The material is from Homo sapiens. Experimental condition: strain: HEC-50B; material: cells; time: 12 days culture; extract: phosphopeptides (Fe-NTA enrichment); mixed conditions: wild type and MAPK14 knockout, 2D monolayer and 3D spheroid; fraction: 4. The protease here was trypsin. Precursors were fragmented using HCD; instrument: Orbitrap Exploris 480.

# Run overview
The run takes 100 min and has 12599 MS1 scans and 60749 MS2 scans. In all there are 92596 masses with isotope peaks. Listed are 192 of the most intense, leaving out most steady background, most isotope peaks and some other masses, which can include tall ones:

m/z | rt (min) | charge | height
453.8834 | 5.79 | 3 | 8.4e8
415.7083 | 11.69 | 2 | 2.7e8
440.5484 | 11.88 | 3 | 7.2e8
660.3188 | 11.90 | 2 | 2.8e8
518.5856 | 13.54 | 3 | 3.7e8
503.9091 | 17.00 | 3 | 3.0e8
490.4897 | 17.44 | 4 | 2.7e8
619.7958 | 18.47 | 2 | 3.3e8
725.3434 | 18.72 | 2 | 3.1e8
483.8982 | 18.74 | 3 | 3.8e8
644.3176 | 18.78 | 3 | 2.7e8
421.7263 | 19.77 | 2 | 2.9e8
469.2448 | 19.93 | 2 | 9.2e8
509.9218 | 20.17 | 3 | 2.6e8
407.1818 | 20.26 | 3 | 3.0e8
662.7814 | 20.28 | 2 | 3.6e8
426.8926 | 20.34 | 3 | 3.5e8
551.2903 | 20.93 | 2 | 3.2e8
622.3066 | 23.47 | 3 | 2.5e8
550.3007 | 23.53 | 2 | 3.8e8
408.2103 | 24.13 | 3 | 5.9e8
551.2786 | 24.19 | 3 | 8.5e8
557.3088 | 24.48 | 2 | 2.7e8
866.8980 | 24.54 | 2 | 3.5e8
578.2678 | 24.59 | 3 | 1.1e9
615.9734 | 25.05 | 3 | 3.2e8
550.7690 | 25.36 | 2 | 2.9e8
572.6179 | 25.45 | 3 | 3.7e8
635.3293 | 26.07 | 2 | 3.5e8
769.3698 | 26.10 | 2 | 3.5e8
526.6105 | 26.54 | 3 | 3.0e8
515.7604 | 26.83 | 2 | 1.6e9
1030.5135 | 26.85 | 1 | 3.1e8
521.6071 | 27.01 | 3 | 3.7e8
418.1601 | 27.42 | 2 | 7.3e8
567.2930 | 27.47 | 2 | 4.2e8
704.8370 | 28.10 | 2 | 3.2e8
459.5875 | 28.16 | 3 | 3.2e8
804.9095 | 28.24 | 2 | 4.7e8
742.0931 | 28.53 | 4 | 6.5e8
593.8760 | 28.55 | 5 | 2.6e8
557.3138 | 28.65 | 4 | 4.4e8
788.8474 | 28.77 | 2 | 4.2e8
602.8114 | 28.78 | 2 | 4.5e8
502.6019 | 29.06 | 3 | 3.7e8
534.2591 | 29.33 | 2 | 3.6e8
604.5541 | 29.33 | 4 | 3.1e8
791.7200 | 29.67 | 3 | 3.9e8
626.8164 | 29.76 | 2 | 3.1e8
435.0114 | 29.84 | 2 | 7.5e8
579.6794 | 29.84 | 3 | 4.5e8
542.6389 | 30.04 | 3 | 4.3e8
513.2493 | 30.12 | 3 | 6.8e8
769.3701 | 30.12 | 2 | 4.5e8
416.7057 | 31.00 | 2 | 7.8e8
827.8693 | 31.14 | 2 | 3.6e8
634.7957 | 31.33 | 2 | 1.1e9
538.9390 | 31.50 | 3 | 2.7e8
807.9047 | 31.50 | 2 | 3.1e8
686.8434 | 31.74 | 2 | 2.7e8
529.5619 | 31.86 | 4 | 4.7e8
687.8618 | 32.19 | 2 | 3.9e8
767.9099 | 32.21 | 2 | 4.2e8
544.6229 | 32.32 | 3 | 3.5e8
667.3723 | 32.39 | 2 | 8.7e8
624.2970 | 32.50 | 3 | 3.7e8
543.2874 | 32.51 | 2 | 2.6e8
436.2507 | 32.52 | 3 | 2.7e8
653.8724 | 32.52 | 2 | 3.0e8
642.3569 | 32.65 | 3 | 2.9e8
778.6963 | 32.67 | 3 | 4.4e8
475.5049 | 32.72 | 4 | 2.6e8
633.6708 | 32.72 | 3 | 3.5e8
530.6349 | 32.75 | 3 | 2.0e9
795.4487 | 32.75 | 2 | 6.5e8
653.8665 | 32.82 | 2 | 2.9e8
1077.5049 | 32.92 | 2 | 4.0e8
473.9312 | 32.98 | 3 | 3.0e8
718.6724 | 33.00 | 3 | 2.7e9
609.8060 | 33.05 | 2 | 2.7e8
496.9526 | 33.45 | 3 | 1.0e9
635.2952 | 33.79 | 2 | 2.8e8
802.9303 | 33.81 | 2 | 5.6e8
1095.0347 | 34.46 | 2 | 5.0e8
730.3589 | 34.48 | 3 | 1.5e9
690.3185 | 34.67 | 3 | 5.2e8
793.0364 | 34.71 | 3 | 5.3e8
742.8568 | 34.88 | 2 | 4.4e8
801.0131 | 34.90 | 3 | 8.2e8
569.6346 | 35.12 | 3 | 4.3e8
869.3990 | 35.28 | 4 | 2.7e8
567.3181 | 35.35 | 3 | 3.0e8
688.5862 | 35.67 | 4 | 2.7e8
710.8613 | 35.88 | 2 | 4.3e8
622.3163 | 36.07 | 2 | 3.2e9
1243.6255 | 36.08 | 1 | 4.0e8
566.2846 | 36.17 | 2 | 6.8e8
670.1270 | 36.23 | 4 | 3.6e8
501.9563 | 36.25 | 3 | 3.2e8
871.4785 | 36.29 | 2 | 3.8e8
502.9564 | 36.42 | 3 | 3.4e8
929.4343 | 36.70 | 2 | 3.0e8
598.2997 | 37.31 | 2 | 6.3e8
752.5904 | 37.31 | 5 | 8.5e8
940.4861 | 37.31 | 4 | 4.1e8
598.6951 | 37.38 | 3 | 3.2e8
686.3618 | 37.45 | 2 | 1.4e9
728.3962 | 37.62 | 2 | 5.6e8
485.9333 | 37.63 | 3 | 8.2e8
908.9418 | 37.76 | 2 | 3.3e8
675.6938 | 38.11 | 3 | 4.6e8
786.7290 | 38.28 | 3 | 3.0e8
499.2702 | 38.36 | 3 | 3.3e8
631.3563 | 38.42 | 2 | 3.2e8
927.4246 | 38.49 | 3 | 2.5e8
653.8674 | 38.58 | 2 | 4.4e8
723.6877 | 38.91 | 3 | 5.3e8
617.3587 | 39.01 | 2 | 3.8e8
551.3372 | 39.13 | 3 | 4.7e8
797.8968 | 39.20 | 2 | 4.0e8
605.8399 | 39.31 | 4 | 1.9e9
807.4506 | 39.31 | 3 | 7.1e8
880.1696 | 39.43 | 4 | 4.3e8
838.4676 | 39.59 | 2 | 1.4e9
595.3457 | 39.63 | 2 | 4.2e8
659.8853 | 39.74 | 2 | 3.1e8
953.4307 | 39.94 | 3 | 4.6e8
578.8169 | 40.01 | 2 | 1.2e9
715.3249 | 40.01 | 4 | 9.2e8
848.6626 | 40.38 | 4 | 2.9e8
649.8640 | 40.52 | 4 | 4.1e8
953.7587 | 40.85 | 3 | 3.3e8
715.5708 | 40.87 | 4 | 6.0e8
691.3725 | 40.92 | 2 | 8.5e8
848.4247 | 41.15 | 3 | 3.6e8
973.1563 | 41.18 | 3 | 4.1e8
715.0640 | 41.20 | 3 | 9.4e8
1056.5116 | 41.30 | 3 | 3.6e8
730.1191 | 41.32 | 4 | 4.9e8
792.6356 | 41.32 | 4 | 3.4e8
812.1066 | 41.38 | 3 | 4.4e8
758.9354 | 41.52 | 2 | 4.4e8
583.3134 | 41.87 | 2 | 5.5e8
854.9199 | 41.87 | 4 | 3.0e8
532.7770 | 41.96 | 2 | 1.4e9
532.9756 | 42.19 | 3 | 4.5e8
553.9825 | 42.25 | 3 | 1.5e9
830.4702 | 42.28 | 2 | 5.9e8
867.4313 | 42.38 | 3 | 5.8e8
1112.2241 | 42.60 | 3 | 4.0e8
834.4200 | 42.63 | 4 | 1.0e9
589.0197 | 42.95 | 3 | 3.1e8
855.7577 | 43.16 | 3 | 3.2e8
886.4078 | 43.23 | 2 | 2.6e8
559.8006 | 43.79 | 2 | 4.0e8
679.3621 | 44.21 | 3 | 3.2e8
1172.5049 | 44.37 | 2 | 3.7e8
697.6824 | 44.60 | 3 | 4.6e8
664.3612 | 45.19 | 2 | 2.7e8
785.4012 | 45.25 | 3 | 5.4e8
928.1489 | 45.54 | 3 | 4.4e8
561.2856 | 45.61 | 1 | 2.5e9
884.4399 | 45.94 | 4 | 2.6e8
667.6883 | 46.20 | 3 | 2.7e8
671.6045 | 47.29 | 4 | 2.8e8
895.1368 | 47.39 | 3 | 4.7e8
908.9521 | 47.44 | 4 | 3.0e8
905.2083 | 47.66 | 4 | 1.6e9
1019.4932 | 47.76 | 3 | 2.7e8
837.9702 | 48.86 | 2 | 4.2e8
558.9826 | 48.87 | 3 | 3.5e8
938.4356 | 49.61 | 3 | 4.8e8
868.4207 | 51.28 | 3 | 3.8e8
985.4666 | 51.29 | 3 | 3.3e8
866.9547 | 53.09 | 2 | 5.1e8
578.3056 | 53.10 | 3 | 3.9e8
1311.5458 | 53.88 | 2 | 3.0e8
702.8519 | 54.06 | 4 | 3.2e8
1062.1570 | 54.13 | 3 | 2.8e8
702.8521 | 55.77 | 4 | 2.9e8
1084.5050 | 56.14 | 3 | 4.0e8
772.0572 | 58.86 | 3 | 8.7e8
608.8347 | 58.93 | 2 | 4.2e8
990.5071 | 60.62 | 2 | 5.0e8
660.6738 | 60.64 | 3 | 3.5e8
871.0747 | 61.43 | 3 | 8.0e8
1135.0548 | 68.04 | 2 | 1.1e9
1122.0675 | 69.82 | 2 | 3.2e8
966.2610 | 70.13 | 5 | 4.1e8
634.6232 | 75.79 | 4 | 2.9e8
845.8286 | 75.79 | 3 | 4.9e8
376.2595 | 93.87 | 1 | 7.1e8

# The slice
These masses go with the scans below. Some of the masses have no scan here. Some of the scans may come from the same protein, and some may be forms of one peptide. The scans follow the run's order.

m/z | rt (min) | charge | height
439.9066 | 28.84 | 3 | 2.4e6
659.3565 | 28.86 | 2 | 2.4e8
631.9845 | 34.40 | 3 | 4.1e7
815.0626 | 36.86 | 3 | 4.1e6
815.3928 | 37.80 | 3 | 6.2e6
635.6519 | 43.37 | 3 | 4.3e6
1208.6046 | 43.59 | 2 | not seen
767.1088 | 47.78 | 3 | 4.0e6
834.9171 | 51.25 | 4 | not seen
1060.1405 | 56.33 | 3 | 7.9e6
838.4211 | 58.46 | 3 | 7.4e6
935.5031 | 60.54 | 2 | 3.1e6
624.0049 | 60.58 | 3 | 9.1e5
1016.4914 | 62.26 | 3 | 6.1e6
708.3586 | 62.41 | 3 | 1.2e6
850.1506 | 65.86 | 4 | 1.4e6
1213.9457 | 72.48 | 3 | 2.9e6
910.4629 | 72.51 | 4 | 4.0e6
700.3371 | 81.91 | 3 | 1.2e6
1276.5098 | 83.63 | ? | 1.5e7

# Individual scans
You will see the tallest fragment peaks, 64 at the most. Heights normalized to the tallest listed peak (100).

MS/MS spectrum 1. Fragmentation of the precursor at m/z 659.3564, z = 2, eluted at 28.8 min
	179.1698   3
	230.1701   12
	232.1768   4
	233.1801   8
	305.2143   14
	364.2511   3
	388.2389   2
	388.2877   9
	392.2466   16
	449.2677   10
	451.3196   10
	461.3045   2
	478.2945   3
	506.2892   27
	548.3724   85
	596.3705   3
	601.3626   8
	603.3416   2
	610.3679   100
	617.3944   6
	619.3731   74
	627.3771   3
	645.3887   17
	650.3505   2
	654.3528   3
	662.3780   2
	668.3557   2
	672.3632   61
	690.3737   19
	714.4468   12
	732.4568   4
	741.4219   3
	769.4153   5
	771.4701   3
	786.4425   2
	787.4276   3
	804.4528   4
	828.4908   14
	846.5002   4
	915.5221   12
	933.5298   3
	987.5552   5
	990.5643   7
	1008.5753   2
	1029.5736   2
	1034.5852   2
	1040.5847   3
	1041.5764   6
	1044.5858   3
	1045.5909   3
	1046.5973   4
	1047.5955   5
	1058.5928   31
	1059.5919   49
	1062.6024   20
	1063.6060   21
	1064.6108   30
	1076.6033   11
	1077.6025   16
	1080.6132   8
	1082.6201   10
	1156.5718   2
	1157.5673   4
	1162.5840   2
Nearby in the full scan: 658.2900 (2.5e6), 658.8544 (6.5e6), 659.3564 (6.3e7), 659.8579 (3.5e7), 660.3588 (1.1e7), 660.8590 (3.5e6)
Match: [+304.2071]-SGGPS[+79.9663]PK[+304.2071] [near certain, 99%]
Fragment matches:
305.2143	whole tag
364.2511	a1
392.2466	b1
449.2677	b2
451.3196	y1
478.2945	a3
506.2892	b3
548.3724	y2
603.3416	b4
610.3679	precursor-H3PO4²⁺
617.3944	y3-H3PO4
650.3505	precursor-H2O²⁺
672.3632	b5-H3PO4
714.4468	y4-H3PO4
769.4153	b6-H3PO4
771.4701	y5-H3PO4
828.4908	y6-H3PO4

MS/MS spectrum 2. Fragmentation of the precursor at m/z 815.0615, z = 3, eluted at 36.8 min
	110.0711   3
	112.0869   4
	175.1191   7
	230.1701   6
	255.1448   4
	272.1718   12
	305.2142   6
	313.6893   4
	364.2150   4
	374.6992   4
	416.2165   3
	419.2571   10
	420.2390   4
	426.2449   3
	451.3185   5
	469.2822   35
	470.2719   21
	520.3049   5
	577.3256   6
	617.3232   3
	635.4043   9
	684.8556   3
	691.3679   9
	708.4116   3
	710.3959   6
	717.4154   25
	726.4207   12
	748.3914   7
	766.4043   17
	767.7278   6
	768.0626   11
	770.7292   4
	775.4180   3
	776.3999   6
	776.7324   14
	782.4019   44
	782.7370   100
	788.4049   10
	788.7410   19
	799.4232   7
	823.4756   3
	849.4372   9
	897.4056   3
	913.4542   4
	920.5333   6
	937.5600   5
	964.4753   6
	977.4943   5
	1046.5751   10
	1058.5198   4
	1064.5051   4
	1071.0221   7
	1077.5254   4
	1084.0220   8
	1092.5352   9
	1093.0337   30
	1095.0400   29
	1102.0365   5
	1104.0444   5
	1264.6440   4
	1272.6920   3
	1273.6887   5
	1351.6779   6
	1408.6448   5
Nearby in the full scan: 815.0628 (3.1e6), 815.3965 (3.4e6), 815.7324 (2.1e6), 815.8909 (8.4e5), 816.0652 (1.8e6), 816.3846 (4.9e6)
Match: [+304.2071]-NTGNGTQSSMGS[+79.9663]PLTRPTPR [very likely, 90%] / [+304.2071]-NTGNGTQSS[+79.9663]MGSPLTRPTPR [long shot, 5%]
Fragment matches for the leading candidate:
112.0869	Imm-R-NH3
175.1191	y1
255.1448	y2-NH3
272.1718	y2
305.2142	whole tag
313.6893	y5²⁺
364.2150	y6²⁺
419.2571	b1
469.2822	y8²⁺
470.2719	y4
520.3049	b2
577.3256	b3
684.8556	y13-H3PO4²⁺
691.3679	b4
710.3959	y6-NH3
748.3914	b5
782.4019	precursor-H3PO4³⁺
782.7370	precursor-H3PO4³⁺ isotope
823.4756	y7-NH3
849.4372	b6
913.4542	y18-H3PO4²⁺
920.5333	y8-NH3
937.5600	y8
977.4943	b7
1408.6448	b12-H3PO4

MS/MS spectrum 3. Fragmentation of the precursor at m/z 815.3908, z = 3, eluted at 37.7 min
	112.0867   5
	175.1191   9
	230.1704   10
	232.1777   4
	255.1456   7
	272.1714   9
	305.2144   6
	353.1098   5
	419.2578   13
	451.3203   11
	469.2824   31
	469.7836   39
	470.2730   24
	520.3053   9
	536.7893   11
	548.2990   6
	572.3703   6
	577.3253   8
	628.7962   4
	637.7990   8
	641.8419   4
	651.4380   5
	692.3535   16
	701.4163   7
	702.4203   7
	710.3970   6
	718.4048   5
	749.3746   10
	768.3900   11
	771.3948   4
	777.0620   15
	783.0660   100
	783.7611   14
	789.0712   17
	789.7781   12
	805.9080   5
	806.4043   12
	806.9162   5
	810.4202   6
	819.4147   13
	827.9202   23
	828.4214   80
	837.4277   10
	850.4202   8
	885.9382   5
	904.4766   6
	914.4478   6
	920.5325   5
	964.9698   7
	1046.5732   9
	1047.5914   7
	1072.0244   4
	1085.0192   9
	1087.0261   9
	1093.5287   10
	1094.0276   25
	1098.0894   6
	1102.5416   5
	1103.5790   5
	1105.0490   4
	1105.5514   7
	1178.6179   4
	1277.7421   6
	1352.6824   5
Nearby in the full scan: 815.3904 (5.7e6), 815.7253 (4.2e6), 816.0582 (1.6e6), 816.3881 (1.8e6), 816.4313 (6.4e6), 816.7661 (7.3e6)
Against scan 2, the neutral mass is about 0.99 Da heavier. The peaks in common include scan 2's b1, b2, b3, y1, y2, y4 and y8²⁺. Shifted by that mass: scan 2's b4 to 692.3535, b5 to 749.3746, b6 to 850.4202.
Match: [+304.2071]-NTGN[+0.9840]GTQSSMGS[+79.9663]PLTRPTPR [very likely, 90%]
Fragment matches:
112.0867	Imm-R-NH3
175.1191	y1
255.1456	y2-NH3
272.1714	y2
305.2144	whole tag
419.2578	b1
469.2824	y8²⁺
470.2730	y4
520.3053	b2
577.3253	b3
692.3535	b4
710.3970	y6-NH3
749.3746	b5
827.9202	y16-H3PO4²⁺
850.4202	b6
920.5325	y8-NH3

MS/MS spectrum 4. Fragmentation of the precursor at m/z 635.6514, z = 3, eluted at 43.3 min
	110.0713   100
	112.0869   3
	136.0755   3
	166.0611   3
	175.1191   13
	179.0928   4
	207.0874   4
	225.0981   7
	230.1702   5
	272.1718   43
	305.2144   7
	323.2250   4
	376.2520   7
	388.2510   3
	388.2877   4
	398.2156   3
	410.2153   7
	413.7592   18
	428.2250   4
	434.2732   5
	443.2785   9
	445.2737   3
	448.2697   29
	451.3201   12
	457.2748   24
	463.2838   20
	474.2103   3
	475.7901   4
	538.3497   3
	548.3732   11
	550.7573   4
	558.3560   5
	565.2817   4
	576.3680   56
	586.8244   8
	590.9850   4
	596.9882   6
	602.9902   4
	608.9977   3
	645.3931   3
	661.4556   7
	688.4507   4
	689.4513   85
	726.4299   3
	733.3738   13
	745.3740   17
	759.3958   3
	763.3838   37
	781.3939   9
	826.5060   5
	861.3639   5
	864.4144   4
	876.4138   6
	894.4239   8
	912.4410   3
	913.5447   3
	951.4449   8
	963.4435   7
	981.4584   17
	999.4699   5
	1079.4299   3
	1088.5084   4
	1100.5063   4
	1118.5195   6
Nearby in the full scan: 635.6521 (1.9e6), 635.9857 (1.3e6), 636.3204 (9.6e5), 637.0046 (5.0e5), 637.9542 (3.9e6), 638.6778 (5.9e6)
Match: [+304.2071]-ASLLHSMPTHSS[+79.9663]PR [very likely, 90%] / [+304.2071]-ASLLHSMPTHS[+79.9663]SPR [long shot, 5%]
Fragment matches for the leading candidate:
110.0713	Imm-H
112.0869	Imm-R-NH3
175.1191	y1
207.0874	int HS-H2O
225.0981	int HS
272.1718	y2
305.2144	whole tag
376.2520	b1
413.7592	b5²⁺
428.2250	y4-H3PO4
445.2737	b2-H2O
448.2697	b6-H2O²⁺
457.2748	b6²⁺
463.2838	b2
548.3732	a3
558.3560	b3-H2O
565.2817	y5-H3PO4
576.3680	b3
602.9902	precursor-H3PO4³⁺
661.4556	a4
689.4513	b4
763.3838	y7-H3PO4
826.5060	b5
861.3639	y7
894.4239	y8-H3PO4
913.5447	b6
981.4584	y9-H3PO4
1079.4299	y9
1118.5195	y10-H3PO4

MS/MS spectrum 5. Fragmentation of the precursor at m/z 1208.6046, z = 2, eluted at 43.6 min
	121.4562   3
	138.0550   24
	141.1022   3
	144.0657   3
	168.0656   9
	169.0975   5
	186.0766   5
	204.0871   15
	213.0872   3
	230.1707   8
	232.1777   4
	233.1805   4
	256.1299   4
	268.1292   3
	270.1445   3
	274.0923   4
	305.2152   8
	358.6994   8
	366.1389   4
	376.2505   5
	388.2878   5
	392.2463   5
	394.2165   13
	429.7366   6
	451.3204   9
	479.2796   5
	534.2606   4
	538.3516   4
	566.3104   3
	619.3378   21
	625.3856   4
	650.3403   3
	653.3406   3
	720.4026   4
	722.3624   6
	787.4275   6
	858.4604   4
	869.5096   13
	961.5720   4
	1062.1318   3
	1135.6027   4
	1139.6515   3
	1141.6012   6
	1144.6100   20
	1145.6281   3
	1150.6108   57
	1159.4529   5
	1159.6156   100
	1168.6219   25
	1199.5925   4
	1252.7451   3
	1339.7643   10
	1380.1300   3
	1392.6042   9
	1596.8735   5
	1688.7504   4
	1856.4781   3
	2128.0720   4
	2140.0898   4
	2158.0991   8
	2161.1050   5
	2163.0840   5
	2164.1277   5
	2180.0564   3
Match: [+304.2071]-SSSSS[+79.9663]QESLNRPFSSK[+304.2071] [very likely, 95%] / [+304.2071]-SSSS[+79.9663]SQESLNRPFSSK[+304.2071] [long shot, 5%]
Fragment matches for the leading candidate:
305.2152	whole tag
392.2463	b1
451.3204	y1
479.2796	b2
538.3516	y2
566.3104	b3
625.3856	y3
653.3406	b4
722.3624	b5-H3PO4
869.5096	y5
1139.6515	y7
1159.6156	precursor-H3PO4²⁺
1199.5925	precursor-H2O²⁺
1252.7451	y8
1339.7643	y9
1596.8735	y11

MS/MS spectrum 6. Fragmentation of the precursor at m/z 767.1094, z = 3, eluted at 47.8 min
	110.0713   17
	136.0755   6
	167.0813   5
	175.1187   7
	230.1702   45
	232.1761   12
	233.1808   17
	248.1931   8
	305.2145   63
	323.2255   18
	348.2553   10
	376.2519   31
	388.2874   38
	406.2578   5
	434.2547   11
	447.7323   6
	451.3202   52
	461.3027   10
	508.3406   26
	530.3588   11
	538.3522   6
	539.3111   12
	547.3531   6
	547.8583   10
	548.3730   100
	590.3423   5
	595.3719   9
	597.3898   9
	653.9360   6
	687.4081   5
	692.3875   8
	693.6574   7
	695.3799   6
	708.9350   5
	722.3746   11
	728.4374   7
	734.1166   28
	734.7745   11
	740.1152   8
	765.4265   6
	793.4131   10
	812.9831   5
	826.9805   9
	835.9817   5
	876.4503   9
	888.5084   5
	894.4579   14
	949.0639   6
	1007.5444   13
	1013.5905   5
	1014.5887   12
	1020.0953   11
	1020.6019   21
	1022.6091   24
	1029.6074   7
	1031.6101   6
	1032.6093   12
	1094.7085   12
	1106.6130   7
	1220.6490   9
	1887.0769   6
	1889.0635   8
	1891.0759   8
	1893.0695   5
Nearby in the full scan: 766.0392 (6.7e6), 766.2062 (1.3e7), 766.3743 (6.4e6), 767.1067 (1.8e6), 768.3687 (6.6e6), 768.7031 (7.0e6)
Match: [+304.2071]-AYGGS[+79.9663]ATIVNK[+304.2071]PK[+304.2071] via the M+1 peak [very likely, 85%] / [+304.2071]-AYGGSAT[+79.9663]IVNK[+304.2071]PK[+304.2071] via the M+1 peak [long shot, 15%]
Fragment matches for the leading candidate:
136.0755	Imm-Y
305.2145	whole tag
348.2553	a1
376.2519	b1
451.3202	y1
530.3588	y2-H2O
539.3111	b2
547.8583	y4²⁺
548.3730	y2
597.3898	y5²⁺
653.9360	y6²⁺
722.3746	b5-H3PO4
734.1166	precursor-H3PO4³⁺
793.4131	b6-H3PO4
826.9805	b11-H3PO4²⁺
894.4579	b7-H3PO4
1007.5444	b8-H3PO4
1094.7085	y4
1106.6130	b9-H3PO4
1220.6490	b10-H3PO4

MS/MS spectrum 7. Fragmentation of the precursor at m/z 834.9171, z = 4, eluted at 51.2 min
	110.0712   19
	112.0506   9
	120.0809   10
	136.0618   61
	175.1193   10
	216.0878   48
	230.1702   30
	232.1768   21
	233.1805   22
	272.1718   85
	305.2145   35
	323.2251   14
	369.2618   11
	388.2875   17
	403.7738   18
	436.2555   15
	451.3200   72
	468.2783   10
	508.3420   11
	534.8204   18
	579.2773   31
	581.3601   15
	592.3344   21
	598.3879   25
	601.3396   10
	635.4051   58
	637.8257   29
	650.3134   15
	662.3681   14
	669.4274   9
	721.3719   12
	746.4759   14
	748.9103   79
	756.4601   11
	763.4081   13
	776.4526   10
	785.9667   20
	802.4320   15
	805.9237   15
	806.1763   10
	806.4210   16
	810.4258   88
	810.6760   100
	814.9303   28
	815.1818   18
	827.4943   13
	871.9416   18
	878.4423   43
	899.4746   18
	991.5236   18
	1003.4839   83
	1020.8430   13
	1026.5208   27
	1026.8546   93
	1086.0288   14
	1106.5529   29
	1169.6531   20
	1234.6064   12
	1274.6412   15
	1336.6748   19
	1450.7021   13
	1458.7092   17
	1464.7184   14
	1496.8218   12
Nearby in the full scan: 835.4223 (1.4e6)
Match: [+304.2071]-K[+304.2071]S[+79.9663]FDDEESVDGNRPSSAASAFK[+304.2071] [near certain, 99%]
Fragment matches:
120.0809	Imm-F
305.2145	whole tag
369.2618	b1²⁺
403.7738	b2-H3PO4²⁺
451.3200	y1
534.8204	b4-H3PO4²⁺
581.3601	y2-NH3
592.3344	b5-H3PO4²⁺
598.3879	y2
669.4274	y3
721.3719	b7-H3PO4²⁺
748.9103	y12²⁺
756.4601	y4
806.4210	y13²⁺
810.4258	precursor-H3PO4⁴⁺
810.6760	precursor-H3PO4⁴⁺ isotope
827.4943	y5
871.9416	b10-H3PO4²⁺
899.4746	y15²⁺
1086.0288	y18²⁺
1169.6531	y9
1496.8218	y12

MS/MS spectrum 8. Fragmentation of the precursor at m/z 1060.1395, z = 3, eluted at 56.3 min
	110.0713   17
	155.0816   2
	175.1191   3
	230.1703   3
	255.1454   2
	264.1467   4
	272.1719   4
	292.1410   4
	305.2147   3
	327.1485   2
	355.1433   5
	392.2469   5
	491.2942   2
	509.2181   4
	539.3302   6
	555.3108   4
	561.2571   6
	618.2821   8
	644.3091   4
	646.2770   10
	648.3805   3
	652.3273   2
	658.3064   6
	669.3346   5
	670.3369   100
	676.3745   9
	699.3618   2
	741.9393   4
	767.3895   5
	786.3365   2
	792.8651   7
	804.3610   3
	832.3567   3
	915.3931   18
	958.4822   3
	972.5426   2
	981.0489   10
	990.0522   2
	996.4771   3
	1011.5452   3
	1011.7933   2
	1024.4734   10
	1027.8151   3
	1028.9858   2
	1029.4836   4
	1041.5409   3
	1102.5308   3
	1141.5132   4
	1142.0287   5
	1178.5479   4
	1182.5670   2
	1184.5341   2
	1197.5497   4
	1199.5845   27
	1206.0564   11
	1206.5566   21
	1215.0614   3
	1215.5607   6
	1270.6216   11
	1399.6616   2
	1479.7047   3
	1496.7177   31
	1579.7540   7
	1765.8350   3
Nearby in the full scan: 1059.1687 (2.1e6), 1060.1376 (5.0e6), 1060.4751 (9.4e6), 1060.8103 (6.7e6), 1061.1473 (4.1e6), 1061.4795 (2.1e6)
Match: [+304.2071]-SYDPPC[+57.0215]PGHWT[+79.9663]PEAPGSGTTC[+57.0215]PGLPR [near certain, 99%]
Fragment matches:
110.0713	Imm-H
155.0816	int PG
175.1191	y1
255.1454	y2-NH3
272.1719	y2
292.1410	int PGH
305.2147	whole tag
355.1433	int PPC[+57.0215]
392.2469	b1
509.2181	int PPC[+57.0215]PG
539.3302	y5
555.3108	b2
646.2770	int PPC[+57.0215]PGH
652.3273	b3-H2O
658.3064	b9²⁺
670.3369	b3
699.3618	y6
767.3895	b4
792.8651	b11-H3PO4²⁺
958.4822	y9
996.4771	a6
1024.4734	b6
1028.9858	y20-H3PO4²⁺
1029.4836	y20-H3PO4²⁺ isotope
1102.5308	y11
1178.5479	b8
1182.5670	y12-NH3
1199.5845	y12
1206.0564	y23-H3PO4²⁺
1206.5566	y23-H3PO4²⁺ isotope
1270.6216	y13
1399.6616	y14
1496.7177	y15
1579.7540	y16-H3PO4
1765.8350	y17-H3PO4

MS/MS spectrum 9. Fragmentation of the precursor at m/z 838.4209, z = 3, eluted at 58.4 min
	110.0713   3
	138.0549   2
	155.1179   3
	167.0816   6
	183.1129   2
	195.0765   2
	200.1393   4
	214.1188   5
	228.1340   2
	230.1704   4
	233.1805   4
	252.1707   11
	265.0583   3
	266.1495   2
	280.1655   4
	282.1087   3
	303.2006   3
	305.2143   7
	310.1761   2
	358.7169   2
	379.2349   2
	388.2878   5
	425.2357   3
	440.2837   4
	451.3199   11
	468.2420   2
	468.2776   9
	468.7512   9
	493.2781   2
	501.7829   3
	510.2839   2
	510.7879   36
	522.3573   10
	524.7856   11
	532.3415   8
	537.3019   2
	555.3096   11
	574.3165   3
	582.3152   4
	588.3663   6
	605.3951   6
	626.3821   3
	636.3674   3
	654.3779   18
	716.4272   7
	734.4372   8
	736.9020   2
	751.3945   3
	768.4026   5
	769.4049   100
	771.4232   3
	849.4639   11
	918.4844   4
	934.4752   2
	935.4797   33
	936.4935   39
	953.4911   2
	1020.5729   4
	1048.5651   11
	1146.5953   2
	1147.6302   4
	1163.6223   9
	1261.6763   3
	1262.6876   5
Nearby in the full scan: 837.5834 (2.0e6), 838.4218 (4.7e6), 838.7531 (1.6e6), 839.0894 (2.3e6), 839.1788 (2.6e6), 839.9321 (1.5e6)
Match: [+304.2071]-AERTS[+79.9663]PSSPAPLPHQEATPR [long shot, 25%] / [+304.2071]-AERTSPSS[+79.9663]PAPLPHQEATPR [long shot, 15%] / [+304.2071]-AERTSPS[+79.9663]SPAPLPHQEATPR [long shot, 10%] / [+304.2071]-AERT[+79.9663]SPSSPAPLPHQEATPR [long shot, 5%]
Fragment matches for the leading candidate:
110.0713	Imm-H
214.1188	y4-NH3²⁺
305.2143	whole tag
468.2420	y8²⁺
524.7856	y9²⁺
935.4797	y8
1048.5651	y9

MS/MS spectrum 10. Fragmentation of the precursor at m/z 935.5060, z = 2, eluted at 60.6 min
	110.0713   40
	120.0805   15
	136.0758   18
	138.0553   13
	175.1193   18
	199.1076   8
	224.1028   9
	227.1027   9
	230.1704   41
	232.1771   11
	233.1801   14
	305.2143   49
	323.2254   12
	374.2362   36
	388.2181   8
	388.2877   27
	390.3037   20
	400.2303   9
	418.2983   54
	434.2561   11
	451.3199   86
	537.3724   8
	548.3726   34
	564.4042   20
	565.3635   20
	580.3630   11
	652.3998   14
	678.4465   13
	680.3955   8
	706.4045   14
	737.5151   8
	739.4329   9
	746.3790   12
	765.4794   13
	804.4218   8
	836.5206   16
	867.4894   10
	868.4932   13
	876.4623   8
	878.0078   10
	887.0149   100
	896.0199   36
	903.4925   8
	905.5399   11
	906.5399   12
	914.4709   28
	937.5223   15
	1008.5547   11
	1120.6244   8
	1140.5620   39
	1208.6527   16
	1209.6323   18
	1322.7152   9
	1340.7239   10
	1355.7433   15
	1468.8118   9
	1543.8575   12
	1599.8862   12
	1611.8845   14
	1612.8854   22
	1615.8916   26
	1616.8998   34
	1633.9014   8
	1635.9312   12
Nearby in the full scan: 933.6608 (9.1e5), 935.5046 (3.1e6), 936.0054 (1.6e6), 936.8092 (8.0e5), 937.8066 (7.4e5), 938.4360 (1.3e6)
Match: [+304.2071]-LFSSQS[+79.9663]ASNLK[+304.2071] [near certain, 99%]
Fragment matches:
120.0805	Imm-F
305.2143	whole tag
390.3037	a1
418.2983	b1
451.3199	y1
537.3724	a2
564.4042	y2
565.3635	b2
652.3998	b3
678.4465	y3
739.4329	b4
765.4794	y4
836.5206	y5
867.4894	b5
905.5399	y6-H3PO4
906.5399	y6-H3PO4 isotope
1120.6244	y8-H3PO4

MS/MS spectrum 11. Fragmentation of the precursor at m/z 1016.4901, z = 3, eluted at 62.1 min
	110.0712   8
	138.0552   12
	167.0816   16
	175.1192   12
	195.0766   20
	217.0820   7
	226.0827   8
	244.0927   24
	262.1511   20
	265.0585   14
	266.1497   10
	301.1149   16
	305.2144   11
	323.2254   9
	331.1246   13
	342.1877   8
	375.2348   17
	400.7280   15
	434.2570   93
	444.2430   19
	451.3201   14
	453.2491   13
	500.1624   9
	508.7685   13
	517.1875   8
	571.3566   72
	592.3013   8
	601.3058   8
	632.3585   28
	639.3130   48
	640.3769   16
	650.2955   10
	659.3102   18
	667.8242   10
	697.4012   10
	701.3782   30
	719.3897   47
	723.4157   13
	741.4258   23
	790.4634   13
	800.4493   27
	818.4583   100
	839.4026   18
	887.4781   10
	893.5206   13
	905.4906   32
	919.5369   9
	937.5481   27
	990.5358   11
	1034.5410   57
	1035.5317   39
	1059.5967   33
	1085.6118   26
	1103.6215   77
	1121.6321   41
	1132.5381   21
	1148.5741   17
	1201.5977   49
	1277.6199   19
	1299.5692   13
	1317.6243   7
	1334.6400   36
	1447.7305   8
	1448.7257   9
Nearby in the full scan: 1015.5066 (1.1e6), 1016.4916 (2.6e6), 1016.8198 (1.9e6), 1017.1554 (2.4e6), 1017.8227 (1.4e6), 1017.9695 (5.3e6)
Match: [+304.2071]-EPTSVSENEGISTIPS[+79.9663]PVTS[+79.9663]PVLSR [near certain, 98%]
Fragment matches:
175.1192	y1
217.0820	int SE
226.0827	int EN-H2O
244.0927	int EN
262.1511	y2
265.0585	int PS[+79.9663]
301.1149	int NEG
305.2144	whole tag
331.1246	int SEN
375.2348	y3
434.2570	b1
571.3566	y5
601.3058	y11-H3PO4²⁺
632.3585	b3
640.3769	y6-H3PO4
650.2955	y11²⁺
701.3782	b4-H2O
719.3897	b4
741.4258	y7-H3PO4
790.4634	a5
800.4493	b5-H2O
818.4583	b5
839.4026	y7
887.4781	b6-H2O
905.4906	b6
937.5481	y9-H3PO4
1034.5410	b7
1035.5317	y9
1148.5741	b8
1201.5977	y11-H3PO4
1277.6199	b9
1299.5692	y11
1317.6243	b10-NH3
1334.6400	b10
1447.7305	b11
1448.7257	b11 isotope

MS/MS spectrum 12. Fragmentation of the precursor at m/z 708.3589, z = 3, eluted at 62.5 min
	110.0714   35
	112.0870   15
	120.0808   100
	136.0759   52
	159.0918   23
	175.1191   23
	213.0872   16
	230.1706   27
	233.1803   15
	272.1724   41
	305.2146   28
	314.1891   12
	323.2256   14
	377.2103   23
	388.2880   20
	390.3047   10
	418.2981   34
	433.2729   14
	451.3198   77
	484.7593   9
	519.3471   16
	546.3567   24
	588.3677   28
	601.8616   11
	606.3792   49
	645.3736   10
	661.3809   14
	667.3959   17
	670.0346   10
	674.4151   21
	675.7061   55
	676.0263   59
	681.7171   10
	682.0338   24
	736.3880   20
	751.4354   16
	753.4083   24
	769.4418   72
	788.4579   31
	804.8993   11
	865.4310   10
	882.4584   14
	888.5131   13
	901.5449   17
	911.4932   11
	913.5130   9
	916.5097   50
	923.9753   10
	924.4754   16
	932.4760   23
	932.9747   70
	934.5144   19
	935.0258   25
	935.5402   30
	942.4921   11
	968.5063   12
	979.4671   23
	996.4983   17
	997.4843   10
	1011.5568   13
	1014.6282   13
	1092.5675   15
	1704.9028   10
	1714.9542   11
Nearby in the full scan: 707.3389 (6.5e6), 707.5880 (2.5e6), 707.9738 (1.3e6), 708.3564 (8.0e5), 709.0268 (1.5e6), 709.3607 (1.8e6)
Match: [+304.2071]-ITSYFLNEGS[+79.9663]QARPR [near certain, 99%]
Fragment matches:
112.0870	Imm-R-NH3
120.0808	Imm-F
136.0759	Imm-Y
175.1191	y1
272.1724	y2
305.2146	whole tag
314.1891	y5²⁺
377.2103	y7-H3PO4²⁺
390.3047	a1
418.2981	b1
519.3471	b2
588.3677	b3-H2O
606.3792	b3
675.7061	precursor-H3PO4³⁺
751.4354	b4-H2O
753.4083	y7-H3PO4
769.4418	b4
882.4584	y8-H3PO4
888.5131	a5
916.5097	b5
996.4983	y9-H3PO4

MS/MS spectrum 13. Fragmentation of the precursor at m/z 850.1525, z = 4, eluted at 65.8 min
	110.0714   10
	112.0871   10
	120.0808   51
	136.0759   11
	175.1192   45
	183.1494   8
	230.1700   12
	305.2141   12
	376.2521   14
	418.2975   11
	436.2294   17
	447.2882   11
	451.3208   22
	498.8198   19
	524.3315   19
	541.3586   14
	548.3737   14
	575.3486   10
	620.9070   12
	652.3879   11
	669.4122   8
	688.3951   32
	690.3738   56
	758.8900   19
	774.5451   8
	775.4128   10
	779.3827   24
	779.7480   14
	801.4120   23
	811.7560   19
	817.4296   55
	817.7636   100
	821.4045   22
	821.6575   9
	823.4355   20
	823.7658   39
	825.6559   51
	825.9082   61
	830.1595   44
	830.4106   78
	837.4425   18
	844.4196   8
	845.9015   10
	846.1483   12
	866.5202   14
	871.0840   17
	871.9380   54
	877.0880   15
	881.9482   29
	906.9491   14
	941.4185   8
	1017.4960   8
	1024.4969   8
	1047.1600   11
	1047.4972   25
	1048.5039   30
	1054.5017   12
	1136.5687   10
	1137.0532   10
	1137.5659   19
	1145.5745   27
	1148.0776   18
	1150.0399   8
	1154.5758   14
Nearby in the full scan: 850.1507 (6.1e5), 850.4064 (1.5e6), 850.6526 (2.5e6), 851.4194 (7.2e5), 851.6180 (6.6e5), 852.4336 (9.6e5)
Match: [+304.2071]-AAQDFFSTC[+57.0215]RS[+79.9663]PEAC[+57.0215]C[+57.0215]ELTLQPLRR [very likely, 85%]
Fragment matches:
112.0871	Imm-R-NH3
120.0808	Imm-F
175.1192	y1
305.2141	whole tag
376.2521	b1
447.2882	b2
498.8198	y8²⁺
524.3315	y4-NH3
541.3586	y4
575.3486	b3
652.3879	y5-NH3
669.4122	y5
690.3738	b4
758.8900	y12²⁺
779.3827	b11-H3PO4²⁺
825.6559	precursor-H3PO4⁴⁺
825.9082	precursor-H3PO4⁴⁺ isotope
837.4425	b5
845.9015	precursor-NH3⁴⁺
846.1483	precursor-NH3⁴⁺ isotope
866.5202	y7-NH3
871.9380	y14²⁺
941.4185	b13²⁺
1154.5758	b8-H2O

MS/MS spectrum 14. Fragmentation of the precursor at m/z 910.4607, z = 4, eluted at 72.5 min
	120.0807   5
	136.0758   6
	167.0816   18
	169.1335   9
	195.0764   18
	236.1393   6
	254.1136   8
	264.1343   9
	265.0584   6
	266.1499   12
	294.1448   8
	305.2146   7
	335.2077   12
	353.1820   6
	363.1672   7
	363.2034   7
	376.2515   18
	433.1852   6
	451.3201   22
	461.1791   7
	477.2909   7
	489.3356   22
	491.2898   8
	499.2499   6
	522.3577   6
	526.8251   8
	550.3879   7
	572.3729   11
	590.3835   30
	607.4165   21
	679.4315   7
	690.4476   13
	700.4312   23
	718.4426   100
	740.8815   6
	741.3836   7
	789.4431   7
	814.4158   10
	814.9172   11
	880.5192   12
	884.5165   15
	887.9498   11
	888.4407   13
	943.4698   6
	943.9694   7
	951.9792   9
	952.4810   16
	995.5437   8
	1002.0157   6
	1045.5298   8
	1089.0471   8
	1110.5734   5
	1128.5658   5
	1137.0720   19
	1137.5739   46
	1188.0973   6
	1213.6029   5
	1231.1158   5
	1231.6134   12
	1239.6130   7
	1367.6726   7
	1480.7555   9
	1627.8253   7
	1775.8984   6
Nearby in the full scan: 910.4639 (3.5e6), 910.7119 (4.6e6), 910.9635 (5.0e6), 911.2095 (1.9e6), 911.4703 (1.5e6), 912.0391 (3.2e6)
Match: [+304.2071]-ALTQPS[+79.9663]PVSTPSSVQFFLQEDDSADRK[+304.2071] [very likely, 95%]
Fragment matches:
120.0807	Imm-F
265.0584	int PS[+79.9663]
305.2146	whole tag
376.2515	b1
451.3201	y1
461.1791	int PS[+79.9663]PV
489.3356	b2
499.2499	int PSSVQ
572.3729	b3-H2O
590.3835	b3
607.4165	y2
690.4476	a4
700.4312	b4-H2O
718.4426	b4
740.8815	y10²⁺
741.3836	y10²⁺ isotope
814.4158	y11²⁺
814.9172	y11²⁺ isotope
880.5192	y5
884.5165	b6-H3PO4
887.9498	y12²⁺
943.4698	y13-NH3²⁺
943.9694	y13-NH3²⁺ isotope
951.9792	y13²⁺
952.4810	y13²⁺ isotope
995.5437	y6
1110.5734	y7
1128.5658	y17-NH3²⁺
1137.0720	y17²⁺
1137.5739	y17²⁺ isotope
1231.1158	y19²⁺
1231.6134	y19²⁺ isotope
1239.6130	y8
1367.6726	y9
1480.7555	y10
1627.8253	y11

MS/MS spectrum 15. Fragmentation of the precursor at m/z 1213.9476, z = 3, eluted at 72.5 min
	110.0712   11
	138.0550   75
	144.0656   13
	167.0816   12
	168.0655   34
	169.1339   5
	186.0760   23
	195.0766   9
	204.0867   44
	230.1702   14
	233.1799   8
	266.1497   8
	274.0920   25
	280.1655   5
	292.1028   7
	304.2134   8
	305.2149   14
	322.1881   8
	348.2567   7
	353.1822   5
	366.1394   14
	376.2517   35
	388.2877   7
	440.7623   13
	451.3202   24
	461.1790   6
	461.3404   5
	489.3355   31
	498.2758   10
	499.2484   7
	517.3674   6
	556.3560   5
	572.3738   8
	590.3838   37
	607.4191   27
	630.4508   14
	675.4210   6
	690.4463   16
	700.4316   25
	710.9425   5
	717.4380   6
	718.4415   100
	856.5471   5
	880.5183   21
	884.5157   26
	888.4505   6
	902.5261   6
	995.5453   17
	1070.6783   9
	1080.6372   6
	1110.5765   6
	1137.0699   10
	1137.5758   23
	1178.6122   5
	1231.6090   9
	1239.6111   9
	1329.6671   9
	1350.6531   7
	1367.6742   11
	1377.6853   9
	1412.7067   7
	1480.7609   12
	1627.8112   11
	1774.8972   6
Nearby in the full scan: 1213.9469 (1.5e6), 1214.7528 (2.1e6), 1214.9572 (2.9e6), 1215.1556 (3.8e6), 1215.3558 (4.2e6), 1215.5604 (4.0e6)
Match: [+304.2071]-ALTQPS[+79.9663]PVSTPSSVQFFLQEDDSADRK[+304.2071] via the M+1 peak [toss-up, 60%] / [+304.2071]-ALTQPS[+79.9663]PVSTPSSVQ[+0.9840]FFLQEDDSADRK[+304.2071] [long shot, 30%] / [+304.2071]-ALTQPSPVST[+79.9663]PSSVQFFLQEDDSADRK[+304.2071] via the M+1 peak [long shot, 5%]
Fragment matches for the leading candidate:
304.2134	y2²⁺
305.2149	whole tag
348.2567	a1
376.2517	b1
440.7623	y5²⁺
451.3202	y1
461.1790	int PS[+79.9663]PV
461.3404	a2
489.3355	b2
498.2758	y6²⁺
499.2484	int PSSVQ
572.3738	b3-H2O
590.3838	b3
607.4191	y2
690.4463	a4
700.4316	b4-H2O
718.4415	b4
880.5183	y5
884.5157	b6-H3PO4
995.5453	y6
1080.6372	b8-H3PO4
1110.5765	y7
1137.0699	y17²⁺
1137.5758	y17²⁺ isotope
1178.6122	b8
1239.6111	y8
1350.6531	y9-NH3
1367.6742	y9
1480.7609	y10
1627.8112	y11
1774.8972	y12

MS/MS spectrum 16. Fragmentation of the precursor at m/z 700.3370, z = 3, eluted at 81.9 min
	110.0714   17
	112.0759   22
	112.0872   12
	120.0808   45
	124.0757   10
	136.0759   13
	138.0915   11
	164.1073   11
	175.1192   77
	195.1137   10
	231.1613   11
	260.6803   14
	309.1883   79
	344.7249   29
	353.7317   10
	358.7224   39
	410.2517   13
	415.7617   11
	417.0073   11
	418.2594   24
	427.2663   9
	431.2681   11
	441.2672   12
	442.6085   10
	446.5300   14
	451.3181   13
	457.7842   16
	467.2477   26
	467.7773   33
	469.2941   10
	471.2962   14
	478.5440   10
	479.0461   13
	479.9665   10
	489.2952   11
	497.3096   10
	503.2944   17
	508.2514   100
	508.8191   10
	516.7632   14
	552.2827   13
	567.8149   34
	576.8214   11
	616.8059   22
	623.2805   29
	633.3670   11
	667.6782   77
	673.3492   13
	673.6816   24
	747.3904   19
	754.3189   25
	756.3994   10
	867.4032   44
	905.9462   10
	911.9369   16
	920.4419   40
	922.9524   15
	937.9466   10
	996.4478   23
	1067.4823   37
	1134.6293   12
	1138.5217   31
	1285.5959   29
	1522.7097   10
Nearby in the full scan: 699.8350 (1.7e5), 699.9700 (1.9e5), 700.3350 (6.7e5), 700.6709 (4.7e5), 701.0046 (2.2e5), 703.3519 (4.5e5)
Match: [+304.2071]-RSS[+79.9663]VFAAEIMDAFDR [very likely, 85%] / [+304.2071]-RS[+79.9663]SVFAAEIMDAFDR [long shot, 15%]
Fragment matches for the leading candidate:
112.0872	Imm-R-NH3
120.0808	Imm-F
175.1192	y1
231.1613	b1²⁺
309.1883	b3-H3PO4²⁺
358.7224	b4-H3PO4²⁺
467.7773	b6-H3PO4²⁺
503.2944	b7-H3PO4²⁺
508.2514	y4
516.7632	b6²⁺
552.2827	b7²⁺
567.8149	b8-H3PO4²⁺
616.8059	b8²⁺
623.2805	y5
667.6782	precursor-H3PO4³⁺
673.3492	b9²⁺
747.3904	b11-H3PO4²⁺
754.3189	y6
867.4032	y7
996.4478	y8
1067.4823	y9
1134.6293	b8-H3PO4
1138.5217	y10
1285.5959	y11

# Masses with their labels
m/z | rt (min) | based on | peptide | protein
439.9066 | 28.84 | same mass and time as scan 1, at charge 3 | [+304.2071]-SGGPS[+79.9663]PK[+304.2071] | RBMXL1
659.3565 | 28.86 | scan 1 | [+304.2071]-SGGPS[+79.9663]PK[+304.2071] | RBMXL1
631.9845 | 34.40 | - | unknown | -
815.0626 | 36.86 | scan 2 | [+304.2071]-NTGNGTQSSMGS[+79.9663]PLTRPTPR (site uncertain) | CLASP2
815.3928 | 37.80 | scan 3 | [+304.2071]-NTGN[+0.9840]GTQSSMGS[+79.9663]PLTRPTPR | CLASP2
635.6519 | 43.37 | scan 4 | [+304.2071]-ASLLHSMPTHSS[+79.9663]PR (site uncertain) | CLASP2
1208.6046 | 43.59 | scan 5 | [+304.2071]-SSSSS[+79.9663]QESLNRPFSSK[+304.2071] (site uncertain) | CLASP2
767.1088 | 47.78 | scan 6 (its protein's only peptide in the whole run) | [+304.2071]-AYGGS[+79.9663]ATIVNK[+304.2071]PK[+304.2071] via the M+1 peak (site uncertain) | TMCC3 (rests on one peptide)
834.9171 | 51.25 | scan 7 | [+304.2071]-K[+304.2071]S[+79.9663]FDDEESVDGNRPSSAASAFK[+304.2071] | CLASP2
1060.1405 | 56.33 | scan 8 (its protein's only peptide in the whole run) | [+304.2071]-SYDPPC[+57.0215]PGHWT[+79.9663]PEAPGSGTTC[+57.0215]PGLPR | NOL3 (rests on one peptide)
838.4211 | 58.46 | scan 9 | [+304.2071]-AERTS[+79.9663]PSSPAPLPHQEATPR (only a guess) | SLC4A2, if the peptide is right
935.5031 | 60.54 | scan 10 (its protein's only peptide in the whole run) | [+304.2071]-LFSSQS[+79.9663]ASNLK[+304.2071] | WASHC2C (rests on one peptide)
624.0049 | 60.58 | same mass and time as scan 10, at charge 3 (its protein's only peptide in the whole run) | [+304.2071]-LFSSQS[+79.9663]ASNLK[+304.2071] | WASHC2C (rests on one peptide)
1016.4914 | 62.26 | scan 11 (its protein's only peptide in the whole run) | [+304.2071]-EPTSVSENEGISTIPS[+79.9663]PVTS[+79.9663]PVLSR | DDHD1 (rests on one peptide)
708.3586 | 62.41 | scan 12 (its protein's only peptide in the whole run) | [+304.2071]-ITSYFLNEGS[+79.9663]QARPR | RNASEH2A (rests on one peptide)
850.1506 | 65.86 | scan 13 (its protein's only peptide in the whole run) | [+304.2071]-AAQDFFSTC[+57.0215]RS[+79.9663]PEAC[+57.0215]C[+57.0215]ELTLQPLRR | UROD (rests on one peptide)
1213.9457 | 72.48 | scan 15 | [+304.2071]-ALTQPS[+79.9663]PVSTPSSVQFFLQEDDSADRK[+304.2071] via the M+1 peak (modification uncertain) | SLC4A2
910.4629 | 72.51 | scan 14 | [+304.2071]-ALTQPS[+79.9663]PVSTPSSVQFFLQEDDSADRK[+304.2071] | SLC4A2
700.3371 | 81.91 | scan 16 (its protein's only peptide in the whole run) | [+304.2071]-RSS[+79.9663]VFAAEIMDAFDR (site uncertain) | BOK (rests on one peptide)
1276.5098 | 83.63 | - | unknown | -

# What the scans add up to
- Scans 2, 3, 4, 5 and 7: 4 peptides of CLIP-associating protein 2 (CLASP2, O75122). These scans cover residues 7-28, 323-338, 881-900 and 1002-1015 of its 1294 residues.